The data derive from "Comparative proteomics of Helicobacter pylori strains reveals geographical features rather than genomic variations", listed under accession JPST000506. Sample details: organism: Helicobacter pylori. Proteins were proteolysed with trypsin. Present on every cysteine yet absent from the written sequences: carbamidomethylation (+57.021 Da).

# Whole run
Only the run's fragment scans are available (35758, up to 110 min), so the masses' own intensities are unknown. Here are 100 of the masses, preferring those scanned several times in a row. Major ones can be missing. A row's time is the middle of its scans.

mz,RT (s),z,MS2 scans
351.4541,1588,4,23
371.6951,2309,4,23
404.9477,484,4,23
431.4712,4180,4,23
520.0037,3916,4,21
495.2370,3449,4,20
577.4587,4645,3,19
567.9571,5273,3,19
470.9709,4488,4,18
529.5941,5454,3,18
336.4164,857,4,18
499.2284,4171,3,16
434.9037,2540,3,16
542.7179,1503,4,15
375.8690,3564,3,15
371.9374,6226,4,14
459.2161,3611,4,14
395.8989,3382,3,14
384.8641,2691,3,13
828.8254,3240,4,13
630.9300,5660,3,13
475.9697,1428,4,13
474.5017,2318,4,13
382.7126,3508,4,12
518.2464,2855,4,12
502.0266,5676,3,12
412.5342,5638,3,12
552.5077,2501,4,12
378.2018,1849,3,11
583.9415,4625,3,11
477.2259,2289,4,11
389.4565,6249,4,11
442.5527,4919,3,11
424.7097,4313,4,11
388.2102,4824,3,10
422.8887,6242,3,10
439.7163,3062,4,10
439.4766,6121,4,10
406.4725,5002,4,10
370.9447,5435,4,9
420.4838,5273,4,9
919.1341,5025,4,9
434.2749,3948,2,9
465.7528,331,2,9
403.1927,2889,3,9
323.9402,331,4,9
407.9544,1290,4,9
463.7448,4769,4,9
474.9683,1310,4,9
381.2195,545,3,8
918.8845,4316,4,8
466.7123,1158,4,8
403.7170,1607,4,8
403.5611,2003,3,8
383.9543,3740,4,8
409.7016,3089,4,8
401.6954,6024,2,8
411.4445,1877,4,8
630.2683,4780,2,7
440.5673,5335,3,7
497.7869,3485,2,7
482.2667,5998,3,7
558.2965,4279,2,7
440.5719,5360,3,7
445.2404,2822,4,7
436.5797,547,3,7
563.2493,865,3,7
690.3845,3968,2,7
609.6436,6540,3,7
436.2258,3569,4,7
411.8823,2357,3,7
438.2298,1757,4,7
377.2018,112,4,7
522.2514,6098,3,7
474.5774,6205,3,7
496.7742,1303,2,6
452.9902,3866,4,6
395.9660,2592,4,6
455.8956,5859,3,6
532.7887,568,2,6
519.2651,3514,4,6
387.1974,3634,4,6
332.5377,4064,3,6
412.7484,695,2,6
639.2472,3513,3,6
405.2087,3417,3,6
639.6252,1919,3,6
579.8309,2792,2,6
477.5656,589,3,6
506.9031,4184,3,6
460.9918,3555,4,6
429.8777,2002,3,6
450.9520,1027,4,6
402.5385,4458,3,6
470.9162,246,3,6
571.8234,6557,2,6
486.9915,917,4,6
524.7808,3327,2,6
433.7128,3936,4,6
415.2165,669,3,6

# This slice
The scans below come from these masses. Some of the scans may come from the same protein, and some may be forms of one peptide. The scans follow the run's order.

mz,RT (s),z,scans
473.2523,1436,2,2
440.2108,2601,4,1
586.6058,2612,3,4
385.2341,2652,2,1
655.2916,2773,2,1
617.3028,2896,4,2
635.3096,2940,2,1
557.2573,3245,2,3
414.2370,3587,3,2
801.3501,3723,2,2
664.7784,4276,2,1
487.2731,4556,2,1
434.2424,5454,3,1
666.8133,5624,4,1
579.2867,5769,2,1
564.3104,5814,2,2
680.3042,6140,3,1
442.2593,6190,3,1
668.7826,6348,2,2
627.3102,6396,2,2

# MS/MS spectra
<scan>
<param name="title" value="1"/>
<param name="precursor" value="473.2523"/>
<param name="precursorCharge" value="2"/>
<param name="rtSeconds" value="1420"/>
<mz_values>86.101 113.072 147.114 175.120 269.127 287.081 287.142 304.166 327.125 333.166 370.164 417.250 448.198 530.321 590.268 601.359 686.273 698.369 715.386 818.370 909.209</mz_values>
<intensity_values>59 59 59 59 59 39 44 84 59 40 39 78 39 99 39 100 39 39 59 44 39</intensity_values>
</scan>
Peptide call: ETNALIER
P(correct): 0.65
Other contenders: ETNAILER (prob. 0.30)
Source protein: Hydrogenase expression/formation protein HypE (B0X41_00265, A0AB36KEB1)
Labelled peaks, taking the likeliest candidate: [(175.12, "y1"), (287.14, "y2-NH3"), (304.17, "y2"), (327.13, "b3-H2O"), (417.25, "y3"), (530.32, "y4"), (601.36, "y5")]

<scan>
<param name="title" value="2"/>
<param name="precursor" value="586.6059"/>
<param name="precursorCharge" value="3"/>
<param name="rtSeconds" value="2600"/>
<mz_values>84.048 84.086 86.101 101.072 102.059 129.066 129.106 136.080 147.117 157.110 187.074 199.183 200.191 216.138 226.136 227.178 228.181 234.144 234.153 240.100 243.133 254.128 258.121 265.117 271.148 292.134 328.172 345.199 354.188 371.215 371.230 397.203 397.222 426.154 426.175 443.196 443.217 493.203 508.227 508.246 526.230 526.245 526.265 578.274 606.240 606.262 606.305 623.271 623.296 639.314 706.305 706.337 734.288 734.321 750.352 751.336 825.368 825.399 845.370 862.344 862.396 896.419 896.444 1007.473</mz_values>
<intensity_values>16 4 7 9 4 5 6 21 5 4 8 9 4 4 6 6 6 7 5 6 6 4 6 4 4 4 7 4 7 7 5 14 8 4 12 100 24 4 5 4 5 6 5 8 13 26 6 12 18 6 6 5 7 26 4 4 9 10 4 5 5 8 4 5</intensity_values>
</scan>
Peptide call: RNGDYQQAGEIEYSK
P(correct): 0.99
Source protein: Chaperone protein ClpB (clpB, P71404)
Labelled peaks: [(101.07, "Imm-Q"), (129.07, "int AG"), (136.08, "b2++"), (216.14, "y2-H2O"), (234.14, "y2"), (243.13, "int EI"), (254.13, "b2-NH3"), (271.15, "b2"), (328.17, "b3"), (397.20, "y3"), (426.18, "b4-NH3"), (443.20, "b4"), (508.25, "y4-H2O"), (526.25, "y4"), (606.26, "b5"), (734.32, "b6"), (750.35, "y6-H2O"), (751.34, "y6-NH3"), (825.40, "y7"), (845.37, "b7-NH3"), (862.40, "b7"), (896.44, "y8"), (1007.47, "y9-NH3")]

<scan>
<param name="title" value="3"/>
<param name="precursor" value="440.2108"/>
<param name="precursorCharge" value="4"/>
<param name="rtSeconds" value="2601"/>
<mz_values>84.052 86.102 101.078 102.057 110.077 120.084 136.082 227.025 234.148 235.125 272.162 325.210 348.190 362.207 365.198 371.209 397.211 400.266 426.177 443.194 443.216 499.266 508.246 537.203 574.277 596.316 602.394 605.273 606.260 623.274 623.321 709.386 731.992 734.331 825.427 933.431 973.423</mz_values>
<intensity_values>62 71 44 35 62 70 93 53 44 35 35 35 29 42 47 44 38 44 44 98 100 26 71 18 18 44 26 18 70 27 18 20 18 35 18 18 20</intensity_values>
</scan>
The same neutral mass as scan 2, at another charge and at about the same time. Recurring here: that scan's b2++, b4, b5, b6, y2 and y3.
Peptide call: RNGDYQQAGEIEYSK
P(correct): 0.99
Source protein: Chaperone protein ClpB (clpB, P71404)
Labelled peaks: [(102.06, "Imm-E"), (136.08, "b2++"), (234.15, "y2"), (397.21, "y3"), (426.18, "b4-NH3"), (443.19, "b4"), (508.25, "y4-H2O"), (606.26, "b5"), (734.33, "b6"), (933.43, "b8"), (973.42, "b9-NH3")]

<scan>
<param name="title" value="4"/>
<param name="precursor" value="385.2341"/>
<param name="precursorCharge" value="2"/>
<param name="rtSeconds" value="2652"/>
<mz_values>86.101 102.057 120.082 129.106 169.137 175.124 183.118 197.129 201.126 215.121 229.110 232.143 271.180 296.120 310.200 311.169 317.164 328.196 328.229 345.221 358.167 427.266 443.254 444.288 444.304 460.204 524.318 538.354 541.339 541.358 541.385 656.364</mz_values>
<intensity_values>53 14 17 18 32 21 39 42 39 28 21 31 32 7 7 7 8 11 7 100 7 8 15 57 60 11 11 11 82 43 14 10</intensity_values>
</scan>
Peptide call: LDPVIGR
P(correct): 0.99
Source protein: Chaperone protein ClpB (clpB, P71404)
Labelled peaks: [(328.20, "y3-NH3"), (345.22, "y3"), (427.27, "y4-NH3"), (444.29, "y4"), (524.32, "y5-NH3"), (541.34, "y5"), (656.36, "y6")]

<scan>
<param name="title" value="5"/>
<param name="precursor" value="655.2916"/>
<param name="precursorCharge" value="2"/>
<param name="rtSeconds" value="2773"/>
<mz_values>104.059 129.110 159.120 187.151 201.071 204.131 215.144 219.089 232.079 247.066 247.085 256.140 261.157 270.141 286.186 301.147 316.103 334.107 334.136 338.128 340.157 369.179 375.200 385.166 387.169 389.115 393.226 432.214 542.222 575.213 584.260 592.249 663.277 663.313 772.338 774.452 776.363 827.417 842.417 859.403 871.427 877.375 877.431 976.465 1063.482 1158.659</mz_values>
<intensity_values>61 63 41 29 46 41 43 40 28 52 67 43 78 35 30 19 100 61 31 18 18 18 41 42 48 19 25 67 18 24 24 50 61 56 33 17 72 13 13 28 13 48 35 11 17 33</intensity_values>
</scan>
Peptide call: MDSVTLACGNGGK
P(correct): 0.99
Source protein: Hydrogenase expression/formation protein HypE (B0X41_00265, A0AB36KEB1)
Labelled peaks: [(204.13, "y2"), (261.16, "y3"), (334.11, "b3"), (375.20, "y4"), (432.21, "y5"), (575.21, "y6-NH3"), (592.25, "y6"), (663.28, "y7"), (776.36, "y8"), (859.40, "y9-H2O"), (877.43, "y9")]

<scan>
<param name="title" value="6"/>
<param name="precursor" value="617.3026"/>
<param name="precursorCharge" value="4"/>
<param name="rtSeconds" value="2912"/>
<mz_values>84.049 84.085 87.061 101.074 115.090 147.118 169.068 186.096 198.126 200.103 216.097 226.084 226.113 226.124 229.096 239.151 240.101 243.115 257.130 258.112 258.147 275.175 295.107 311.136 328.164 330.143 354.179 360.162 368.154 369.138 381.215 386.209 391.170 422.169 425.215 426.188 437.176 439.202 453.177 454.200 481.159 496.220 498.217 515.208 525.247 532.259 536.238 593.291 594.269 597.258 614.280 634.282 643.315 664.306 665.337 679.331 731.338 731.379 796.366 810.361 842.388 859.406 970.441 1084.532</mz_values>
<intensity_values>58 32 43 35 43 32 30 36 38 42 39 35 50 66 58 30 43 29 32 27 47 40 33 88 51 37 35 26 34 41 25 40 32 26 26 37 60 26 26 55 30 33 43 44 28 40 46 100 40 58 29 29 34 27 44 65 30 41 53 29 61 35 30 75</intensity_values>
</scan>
Peptide call: ANTNNVTPQNNLTPQQAQQEQK
P(correct): 0.60
Source protein: Outer membrane protein (EGM89_07570, A0AB74KK80), if the peptide is right
Labelled peaks: [(258.15, "y2-NH3"), (275.18, "y2"), (386.21, "y3-H2O"), (425.22, "int PQQA"), (454.20, "int PQNN"), (515.21, "b5"), (532.26, "y4"), (593.29, "y10++"), (597.26, "b6-NH3"), (614.28, "b6"), (643.32, "y5-NH3"), (731.38, "y6"), (842.39, "y7-NH3"), (859.41, "y7"), (970.44, "y8-NH3"), (1084.53, "y9")]

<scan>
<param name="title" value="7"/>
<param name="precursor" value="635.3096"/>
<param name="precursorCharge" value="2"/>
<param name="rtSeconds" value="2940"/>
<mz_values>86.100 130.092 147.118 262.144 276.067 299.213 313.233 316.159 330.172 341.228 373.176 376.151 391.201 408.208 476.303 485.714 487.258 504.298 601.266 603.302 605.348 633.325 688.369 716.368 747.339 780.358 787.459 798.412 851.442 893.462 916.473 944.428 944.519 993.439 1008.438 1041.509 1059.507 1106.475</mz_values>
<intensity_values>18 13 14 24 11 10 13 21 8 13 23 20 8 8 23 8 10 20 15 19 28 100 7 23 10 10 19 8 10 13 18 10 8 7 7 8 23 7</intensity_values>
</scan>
Peptide call: RALYEM(ox)VEDK
P(correct): 0.98
Source protein: Chaperone protein ClpB (clpB, P71404)
Labelled peaks: [(262.14, "y2"), (313.23, "a3"), (341.23, "b3"), (373.18, "y3-H2O"), (376.15, "int EM(ox)V"), (487.26, "b4-NH3"), (504.30, "b4"), (633.33, "b5"), (716.37, "b6-CH4SO"), (780.36, "b6"), (1059.51, "b9-CH4SO"), (1106.48, "b9-NH3")]

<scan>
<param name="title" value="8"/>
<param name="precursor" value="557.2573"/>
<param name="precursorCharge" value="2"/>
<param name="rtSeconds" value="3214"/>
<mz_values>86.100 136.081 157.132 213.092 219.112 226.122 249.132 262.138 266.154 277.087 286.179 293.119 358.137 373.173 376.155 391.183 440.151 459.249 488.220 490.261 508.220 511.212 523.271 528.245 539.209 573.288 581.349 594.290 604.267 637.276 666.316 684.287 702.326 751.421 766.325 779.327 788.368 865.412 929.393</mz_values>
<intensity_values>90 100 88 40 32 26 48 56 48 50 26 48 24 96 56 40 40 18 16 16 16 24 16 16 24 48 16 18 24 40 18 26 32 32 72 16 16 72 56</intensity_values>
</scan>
Peptide call: ALYEM(ox)VEDK
P(correct): 0.99
Source protein: Chaperone protein ClpB (clpB, P71404)
Labelled peaks: [(157.13, "a2"), (262.14, "y2"), (373.17, "y3-H2O"), (391.18, "y3"), (573.29, "y5-CH4SO"), (637.28, "y5"), (702.33, "y6-CH4SO"), (766.33, "y6"), (929.39, "y7")]

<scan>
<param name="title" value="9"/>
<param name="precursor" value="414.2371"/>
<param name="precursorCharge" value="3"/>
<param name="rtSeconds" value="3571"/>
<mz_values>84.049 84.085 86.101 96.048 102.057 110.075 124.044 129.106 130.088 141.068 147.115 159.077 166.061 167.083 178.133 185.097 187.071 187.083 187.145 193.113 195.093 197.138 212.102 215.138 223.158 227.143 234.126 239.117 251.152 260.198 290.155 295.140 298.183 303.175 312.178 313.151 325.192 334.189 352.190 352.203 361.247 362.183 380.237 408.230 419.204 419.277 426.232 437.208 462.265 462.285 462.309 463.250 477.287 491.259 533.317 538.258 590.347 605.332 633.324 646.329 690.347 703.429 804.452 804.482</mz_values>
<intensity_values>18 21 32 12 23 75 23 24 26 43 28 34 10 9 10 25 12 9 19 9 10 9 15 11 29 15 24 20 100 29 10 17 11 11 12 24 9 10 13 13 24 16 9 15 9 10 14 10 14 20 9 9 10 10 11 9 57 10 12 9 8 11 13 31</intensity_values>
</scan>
Peptide call: GELHTIGATTLK
P(correct): 0.99
Source protein: Chaperone protein ClpB (clpB, P71404)
Labelled peaks: [(130.09, "y1-NH3"), (147.12, "y1"), (159.08, "a2"), (187.07, "b2"), (260.20, "y2"), (361.25, "y3"), (408.23, "parent-H2O+++"), (419.20, "b4-H2O"), (437.21, "b4"), (462.27, "y9-H2O++"), (462.29, "y4"), (491.26, "b10++"), (538.26, "b5"), (590.35, "y6"), (633.32, "b6-H2O"), (690.35, "b7-H2O"), (703.43, "y7"), (804.48, "y8")]

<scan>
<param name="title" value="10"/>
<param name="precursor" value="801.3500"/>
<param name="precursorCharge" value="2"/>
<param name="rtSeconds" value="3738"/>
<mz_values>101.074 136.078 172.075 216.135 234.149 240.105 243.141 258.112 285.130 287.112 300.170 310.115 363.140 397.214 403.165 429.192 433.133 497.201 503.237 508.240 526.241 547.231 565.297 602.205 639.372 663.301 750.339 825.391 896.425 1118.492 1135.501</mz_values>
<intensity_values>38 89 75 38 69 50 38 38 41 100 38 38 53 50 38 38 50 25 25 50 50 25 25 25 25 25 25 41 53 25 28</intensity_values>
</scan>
Compared with scan 2, the neutral mass is about 156.11 Da lighter. Shared peaks include scan 2's y2, y3, y4, y7 and y8.
Peptide call: NGDYQQAGEIEYSK
P(correct): 0.90
Source protein: Chaperone protein ClpB (clpB, P71404)
Labelled peaks: [(136.08, "Imm-Y"), (172.08, "b2"), (216.14, "y2-H2O"), (234.15, "y2"), (397.21, "y3"), (433.13, "b4-NH3"), (508.24, "y4-H2O"), (526.24, "y4"), (825.39, "y7"), (896.43, "y8")]

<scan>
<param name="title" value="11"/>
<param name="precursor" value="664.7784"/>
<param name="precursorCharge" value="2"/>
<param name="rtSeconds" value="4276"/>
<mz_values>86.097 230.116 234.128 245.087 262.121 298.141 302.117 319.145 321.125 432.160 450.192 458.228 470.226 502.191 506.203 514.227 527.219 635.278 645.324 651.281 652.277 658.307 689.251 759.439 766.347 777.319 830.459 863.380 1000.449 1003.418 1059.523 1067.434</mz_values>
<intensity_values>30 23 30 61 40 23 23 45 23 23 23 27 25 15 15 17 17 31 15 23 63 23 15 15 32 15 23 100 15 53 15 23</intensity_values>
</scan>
Peptide call: NFGM(ox)PNPCGYR
P(correct): 0.90
Source protein: Acetyl-coenzyme A carboxylase carboxyl transferase subunit alpha (accA, O25283)
Labelled peaks: [(262.12, "b2"), (302.12, "b3-NH3"), (319.15, "b3"), (652.28, "y5"), (863.38, "y7"), (1067.43, "y9")]

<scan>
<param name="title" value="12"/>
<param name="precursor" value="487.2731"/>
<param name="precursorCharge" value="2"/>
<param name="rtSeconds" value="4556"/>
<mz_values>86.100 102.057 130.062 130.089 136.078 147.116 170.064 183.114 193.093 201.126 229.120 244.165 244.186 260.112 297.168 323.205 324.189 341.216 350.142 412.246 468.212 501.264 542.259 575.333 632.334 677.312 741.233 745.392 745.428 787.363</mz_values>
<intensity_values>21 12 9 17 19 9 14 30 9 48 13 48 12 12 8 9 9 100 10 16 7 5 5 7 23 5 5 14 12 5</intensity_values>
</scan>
Peptide call: EVLGYAPPK
P(correct): 0.99
Source protein: DNA polymerase III subunit delta (BB406_04675, A0AAE5U7C6) (or a close relative)
Labelled peaks: [(102.06, "a1"), (136.08, "Imm-Y"), (147.12, "y1"), (201.13, "a2"), (229.12, "b2"), (244.17, "y2"), (324.19, "b3-H2O"), (341.22, "y3"), (632.33, "y6"), (745.43, "y7")]

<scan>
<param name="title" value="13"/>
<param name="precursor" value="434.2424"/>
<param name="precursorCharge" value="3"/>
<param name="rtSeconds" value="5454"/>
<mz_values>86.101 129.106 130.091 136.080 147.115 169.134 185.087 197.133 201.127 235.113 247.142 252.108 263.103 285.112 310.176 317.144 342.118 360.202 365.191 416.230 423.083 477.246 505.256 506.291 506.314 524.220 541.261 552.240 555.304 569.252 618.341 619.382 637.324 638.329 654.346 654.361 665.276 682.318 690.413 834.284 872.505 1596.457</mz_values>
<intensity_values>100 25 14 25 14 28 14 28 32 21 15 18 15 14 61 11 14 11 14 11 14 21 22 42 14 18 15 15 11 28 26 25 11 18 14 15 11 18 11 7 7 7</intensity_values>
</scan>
Peptide call: INHM(ox)GIIPVYK
P(correct): 0.99
Source protein: Alanine--glyoxylate aminotransferase family protein (EC547_00265, A0AB37V3W1) (or a close relative)
Labelled peaks: [(147.12, "y1"), (310.18, "y2"), (365.19, "b3"), (505.26, "b5-CH4SO"), (506.29, "y4"), (569.25, "b5"), (619.38, "y5")]

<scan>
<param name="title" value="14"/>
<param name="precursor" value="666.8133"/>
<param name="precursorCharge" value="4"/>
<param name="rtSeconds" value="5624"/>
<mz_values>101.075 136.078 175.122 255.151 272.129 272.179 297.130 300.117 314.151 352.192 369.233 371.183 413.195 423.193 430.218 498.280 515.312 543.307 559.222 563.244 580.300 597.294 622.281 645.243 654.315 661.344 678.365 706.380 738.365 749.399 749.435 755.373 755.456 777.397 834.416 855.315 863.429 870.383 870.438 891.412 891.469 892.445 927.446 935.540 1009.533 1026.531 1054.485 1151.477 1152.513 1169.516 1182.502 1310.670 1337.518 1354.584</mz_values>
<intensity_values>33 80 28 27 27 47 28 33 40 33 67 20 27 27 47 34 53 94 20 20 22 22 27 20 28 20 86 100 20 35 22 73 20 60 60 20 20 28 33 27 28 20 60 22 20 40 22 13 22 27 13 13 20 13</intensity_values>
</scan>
Peptide call: RCLLYAGGYQQNAQNGDTGNNPPR
P(correct): 0.90
Source protein: Outer membrane protein (EGM89_07570, A0AB74KK80)
Labelled peaks: [(136.08, "Imm-Y"), (175.12, "y1"), (300.12, "b2-NH3"), (352.19, "y3-NH3"), (413.20, "b3-NH3"), (423.19, "int NNPP"), (430.22, "b3"), (543.31, "b4"), (597.29, "y5"), (654.32, "y6"), (678.37, "a5"), (706.38, "b5"), (738.37, "y7-NH3"), (755.37, "y7"), (777.40, "b6"), (834.42, "b7"), (870.38, "y8"), (927.45, "y9"), (1054.49, "b9"), (1152.51, "y11-NH3"), (1169.52, "y11"), (1354.58, "y13")]

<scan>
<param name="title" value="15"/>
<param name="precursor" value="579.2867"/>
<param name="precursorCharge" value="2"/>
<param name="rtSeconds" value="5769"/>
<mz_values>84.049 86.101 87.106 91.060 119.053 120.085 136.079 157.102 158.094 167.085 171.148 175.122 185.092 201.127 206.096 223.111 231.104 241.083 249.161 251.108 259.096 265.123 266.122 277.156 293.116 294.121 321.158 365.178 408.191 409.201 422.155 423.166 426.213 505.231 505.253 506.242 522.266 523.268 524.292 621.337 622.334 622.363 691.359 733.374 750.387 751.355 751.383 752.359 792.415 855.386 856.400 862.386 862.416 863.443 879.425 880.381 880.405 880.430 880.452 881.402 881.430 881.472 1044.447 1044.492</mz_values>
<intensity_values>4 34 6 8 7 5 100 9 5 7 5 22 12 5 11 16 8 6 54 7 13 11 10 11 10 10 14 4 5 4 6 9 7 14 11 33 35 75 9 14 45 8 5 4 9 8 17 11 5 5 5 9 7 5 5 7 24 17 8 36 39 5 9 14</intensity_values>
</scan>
Peptide call: none found

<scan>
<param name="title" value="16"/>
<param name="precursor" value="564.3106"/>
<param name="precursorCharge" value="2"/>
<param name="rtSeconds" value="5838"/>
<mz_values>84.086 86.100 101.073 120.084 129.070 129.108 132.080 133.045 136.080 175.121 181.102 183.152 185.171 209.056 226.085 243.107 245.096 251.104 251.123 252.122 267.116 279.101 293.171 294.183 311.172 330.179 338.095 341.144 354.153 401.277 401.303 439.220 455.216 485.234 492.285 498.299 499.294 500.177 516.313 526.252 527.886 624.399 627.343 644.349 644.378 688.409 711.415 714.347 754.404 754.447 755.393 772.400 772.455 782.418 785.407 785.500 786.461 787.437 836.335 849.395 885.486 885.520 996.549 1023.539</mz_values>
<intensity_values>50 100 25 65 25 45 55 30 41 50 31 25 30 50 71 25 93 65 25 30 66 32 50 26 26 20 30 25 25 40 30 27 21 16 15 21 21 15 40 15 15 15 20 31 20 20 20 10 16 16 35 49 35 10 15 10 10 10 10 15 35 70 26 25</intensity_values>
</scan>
Peptide call: NQIQQDILR
P(correct): 0.95
Source protein: Riboflavin biosynthesis protein (B0X69_03680, A0A2A6T345)
Labelled peaks: [(101.07, "Imm-Q"), (175.12, "y1"), (226.09, "b2-NH3"), (243.11, "b2"), (498.30, "y4-H2O"), (499.29, "y4-NH3"), (516.31, "y4"), (627.34, "y5-NH3"), (644.38, "y5"), (755.39, "y6-NH3"), (885.52, "y7"), (996.55, "y8-NH3")]

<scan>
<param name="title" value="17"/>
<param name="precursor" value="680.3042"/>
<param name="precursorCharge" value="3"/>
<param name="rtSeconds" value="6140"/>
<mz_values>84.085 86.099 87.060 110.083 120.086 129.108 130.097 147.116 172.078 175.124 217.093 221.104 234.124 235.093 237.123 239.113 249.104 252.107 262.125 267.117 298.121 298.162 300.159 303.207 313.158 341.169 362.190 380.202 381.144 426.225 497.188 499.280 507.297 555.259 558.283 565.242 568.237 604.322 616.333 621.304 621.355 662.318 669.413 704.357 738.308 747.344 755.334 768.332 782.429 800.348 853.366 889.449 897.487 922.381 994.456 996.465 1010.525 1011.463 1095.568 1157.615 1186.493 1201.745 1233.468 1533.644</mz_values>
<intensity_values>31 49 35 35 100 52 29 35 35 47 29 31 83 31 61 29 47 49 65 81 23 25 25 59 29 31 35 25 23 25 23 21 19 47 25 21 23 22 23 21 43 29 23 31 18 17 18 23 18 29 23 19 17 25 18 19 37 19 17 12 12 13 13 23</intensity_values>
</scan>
Peptide call: NFLEHNSNSNNM(ox)NGFGVK
P(correct): 0.75
Source protein: Outer membrane protein (EGM89_07570, A0AB74KK80), if the peptide is right
Labelled peaks: [(86.10, "Imm-L/I"), (147.12, "y1"), (234.12, "a2"), (262.13, "b2"), (303.21, "y3"), (507.30, "y5"), (604.32, "y6-NH3"), (738.31, "b6-NH3"), (755.33, "b6"), (768.33, "y14++"), (996.47, "y9")]

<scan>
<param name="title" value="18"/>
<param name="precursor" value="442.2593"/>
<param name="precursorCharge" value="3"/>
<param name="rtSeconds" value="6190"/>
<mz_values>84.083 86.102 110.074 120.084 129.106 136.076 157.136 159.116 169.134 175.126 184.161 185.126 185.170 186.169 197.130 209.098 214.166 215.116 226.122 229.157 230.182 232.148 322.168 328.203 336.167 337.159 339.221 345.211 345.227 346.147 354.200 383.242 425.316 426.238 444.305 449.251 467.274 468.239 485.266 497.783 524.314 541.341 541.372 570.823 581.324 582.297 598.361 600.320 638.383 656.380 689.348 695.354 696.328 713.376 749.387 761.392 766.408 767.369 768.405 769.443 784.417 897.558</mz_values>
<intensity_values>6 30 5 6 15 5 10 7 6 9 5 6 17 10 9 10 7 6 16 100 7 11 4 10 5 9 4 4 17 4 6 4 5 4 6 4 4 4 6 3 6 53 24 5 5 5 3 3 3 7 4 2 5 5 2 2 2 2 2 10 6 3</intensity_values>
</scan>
Relative to scan 4, the neutral mass is about 555.30 Da heavier. Shared peaks include that scan's y3, y5 and y6.
Peptide call: ALENKLDPVIGR
P(correct): 0.99
Source protein: Chaperone protein ClpB (clpB, P71404)
Labelled peaks: [(157.14, "a2"), (185.13, "b2"), (215.12, "y2-NH3"), (328.20, "y3-NH3"), (345.23, "y3"), (497.78, "y9-NH3++"), (524.31, "y5-NH3"), (541.34, "y5"), (570.82, "y10++"), (656.38, "y6"), (766.41, "b7-H2O"), (769.44, "y7"), (784.42, "b7"), (897.56, "y8")]

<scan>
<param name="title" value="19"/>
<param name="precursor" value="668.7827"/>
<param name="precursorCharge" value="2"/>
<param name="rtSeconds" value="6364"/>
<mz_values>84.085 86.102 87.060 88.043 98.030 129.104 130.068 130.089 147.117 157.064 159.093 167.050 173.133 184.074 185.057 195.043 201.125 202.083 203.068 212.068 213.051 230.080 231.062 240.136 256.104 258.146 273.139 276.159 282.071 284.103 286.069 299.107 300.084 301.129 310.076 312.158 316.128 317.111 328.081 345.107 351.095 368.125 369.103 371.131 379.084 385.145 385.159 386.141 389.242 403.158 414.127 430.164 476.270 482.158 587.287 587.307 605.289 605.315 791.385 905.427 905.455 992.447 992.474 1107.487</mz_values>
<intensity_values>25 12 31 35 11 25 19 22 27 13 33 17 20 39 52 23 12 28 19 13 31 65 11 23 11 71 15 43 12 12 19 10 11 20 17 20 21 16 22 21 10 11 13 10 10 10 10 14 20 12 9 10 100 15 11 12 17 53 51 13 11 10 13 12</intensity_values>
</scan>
Peptide call: NDDSNWESLEK
P(correct): 0.99
Source protein: a variant or close relative of Chaperone protein ClpB (clpB, P71404)
Labelled peaks: [(129.10, "y1-H2O"), (130.09, "y1-NH3"), (159.09, "Imm-W"), (185.06, "int DS-H2O"), (201.13, "int SL"), (202.08, "a2"), (203.07, "int DS"), (212.07, "b2-H2O"), (213.05, "b2-NH3"), (230.08, "b2"), (231.06, "int DD"), (258.15, "y2-H2O"), (276.16, "y2"), (301.13, "int NW"), (316.13, "int WE"), (317.11, "a3"), (328.08, "b3-NH3"), (345.11, "b3"), (389.24, "y3"), (414.13, "b4-H2O"), (476.27, "y4"), (587.31, "y5-H2O"), (605.32, "y5"), (791.39, "y6"), (905.43, "y7"), (992.47, "y8"), (1107.49, "y9")]

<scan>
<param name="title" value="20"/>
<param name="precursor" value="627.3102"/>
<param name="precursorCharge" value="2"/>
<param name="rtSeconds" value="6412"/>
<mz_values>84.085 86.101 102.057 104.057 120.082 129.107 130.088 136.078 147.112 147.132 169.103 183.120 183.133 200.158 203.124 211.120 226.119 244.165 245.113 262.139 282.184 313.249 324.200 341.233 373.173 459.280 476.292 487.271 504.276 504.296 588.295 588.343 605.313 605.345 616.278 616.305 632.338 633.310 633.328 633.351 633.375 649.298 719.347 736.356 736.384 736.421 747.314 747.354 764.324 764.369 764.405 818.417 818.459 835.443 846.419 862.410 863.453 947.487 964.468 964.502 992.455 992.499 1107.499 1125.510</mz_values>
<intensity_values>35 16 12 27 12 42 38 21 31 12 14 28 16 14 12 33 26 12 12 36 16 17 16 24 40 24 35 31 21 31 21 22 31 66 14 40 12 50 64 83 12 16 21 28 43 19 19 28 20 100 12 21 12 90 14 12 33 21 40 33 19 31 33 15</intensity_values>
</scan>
Relative to scan 7, the neutral mass is about 16.00 Da lighter. Recurring here: scan 7's b3, b4, b5 and y2. Shifted by that mass: that scan's b6 to 764.37.
Peptide call: RALYEMVEDK
P(correct): 0.99
Source protein: Chaperone protein ClpB (clpB, P71404)
Labelled peaks: [(130.09, "y1-NH3"), (136.08, "Imm-Y"), (147.11, "y1"), (211.12, "b2-NH3"), (245.11, "y2-NH3"), (262.14, "y2"), (324.20, "b3-NH3"), (341.23, "b3"), (373.17, "y3-H2O"), (487.27, "b4-NH3"), (504.30, "b4"), (616.31, "b5-NH3"), (633.33, "b5"), (747.35, "b6-NH3"), (764.37, "b6"), (835.44, "a7"), (846.42, "b7-NH3"), (863.45, "b7"), (992.50, "b8"), (1107.50, "b9")]

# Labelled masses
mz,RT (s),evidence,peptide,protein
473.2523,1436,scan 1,ETNALIER (I or L uncertain),Hydrogenase expression/formation protein HypE (A0AB36KEB1)
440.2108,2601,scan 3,RNGDYQQAGEIEYSK,clpB
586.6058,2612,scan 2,RNGDYQQAGEIEYSK,clpB
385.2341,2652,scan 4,LDPVIGR,clpB
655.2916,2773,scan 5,MDSVTLACGNGGK,Hydrogenase expression/formation protein HypE (A0AB36KEB1)
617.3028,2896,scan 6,ANTNNVTPQNNLTPQQAQQEQK (uncertain),"Outer membrane protein (A0AB74KK80), if the peptide is right"
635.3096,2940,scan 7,RALYEM(ox)VEDK,clpB
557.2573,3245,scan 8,ALYEM(ox)VEDK,clpB
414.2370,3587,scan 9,GELHTIGATTLK,clpB
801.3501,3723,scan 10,NGDYQQAGEIEYSK,clpB
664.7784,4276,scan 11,NFGM(ox)PNPCGYR,accA
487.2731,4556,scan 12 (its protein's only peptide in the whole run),EVLGYAPPK,DNA polymerase III subunit delta (A0AAE5U7C6) (or a close relative) (rests on one peptide)
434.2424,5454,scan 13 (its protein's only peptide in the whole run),INHM(ox)GIIPVYK,Alanine--glyoxylate aminotransferase family protein (A0AB37V3W1) (or a close relative) (rests on one peptide)
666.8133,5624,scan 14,RCLLYAGGYQQNAQNGDTGNNPPR,Outer membrane protein (A0AB74KK80)
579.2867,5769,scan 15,not assigned,-
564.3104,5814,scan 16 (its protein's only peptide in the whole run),NQIQQDILR,Riboflavin biosynthesis protein (A0A2A6T345) (rests on one peptide)
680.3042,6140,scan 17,NFLEHNSNSNNM(ox)NGFGVK (uncertain),"Outer membrane protein (A0AB74KK80), if the peptide is right"
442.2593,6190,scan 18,ALENKLDPVIGR,clpB
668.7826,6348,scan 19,NDDSNWESLEK,a variant or close relative of clpB
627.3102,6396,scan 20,RALYEMVEDK,clpB

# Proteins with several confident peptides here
- Scans 1 and 5: 2 peptides of Hydrogenase expression/formation protein HypE (B0X41_00265, A0AB36KEB1). These scans cover residues 1-21 of its 332 residues.
- Scans 2, 3, 4, 7, 8, 9, 10, 18, 19 and 20: 8 peptides of Chaperone protein ClpB (clpB, P71404) or of its close relatives.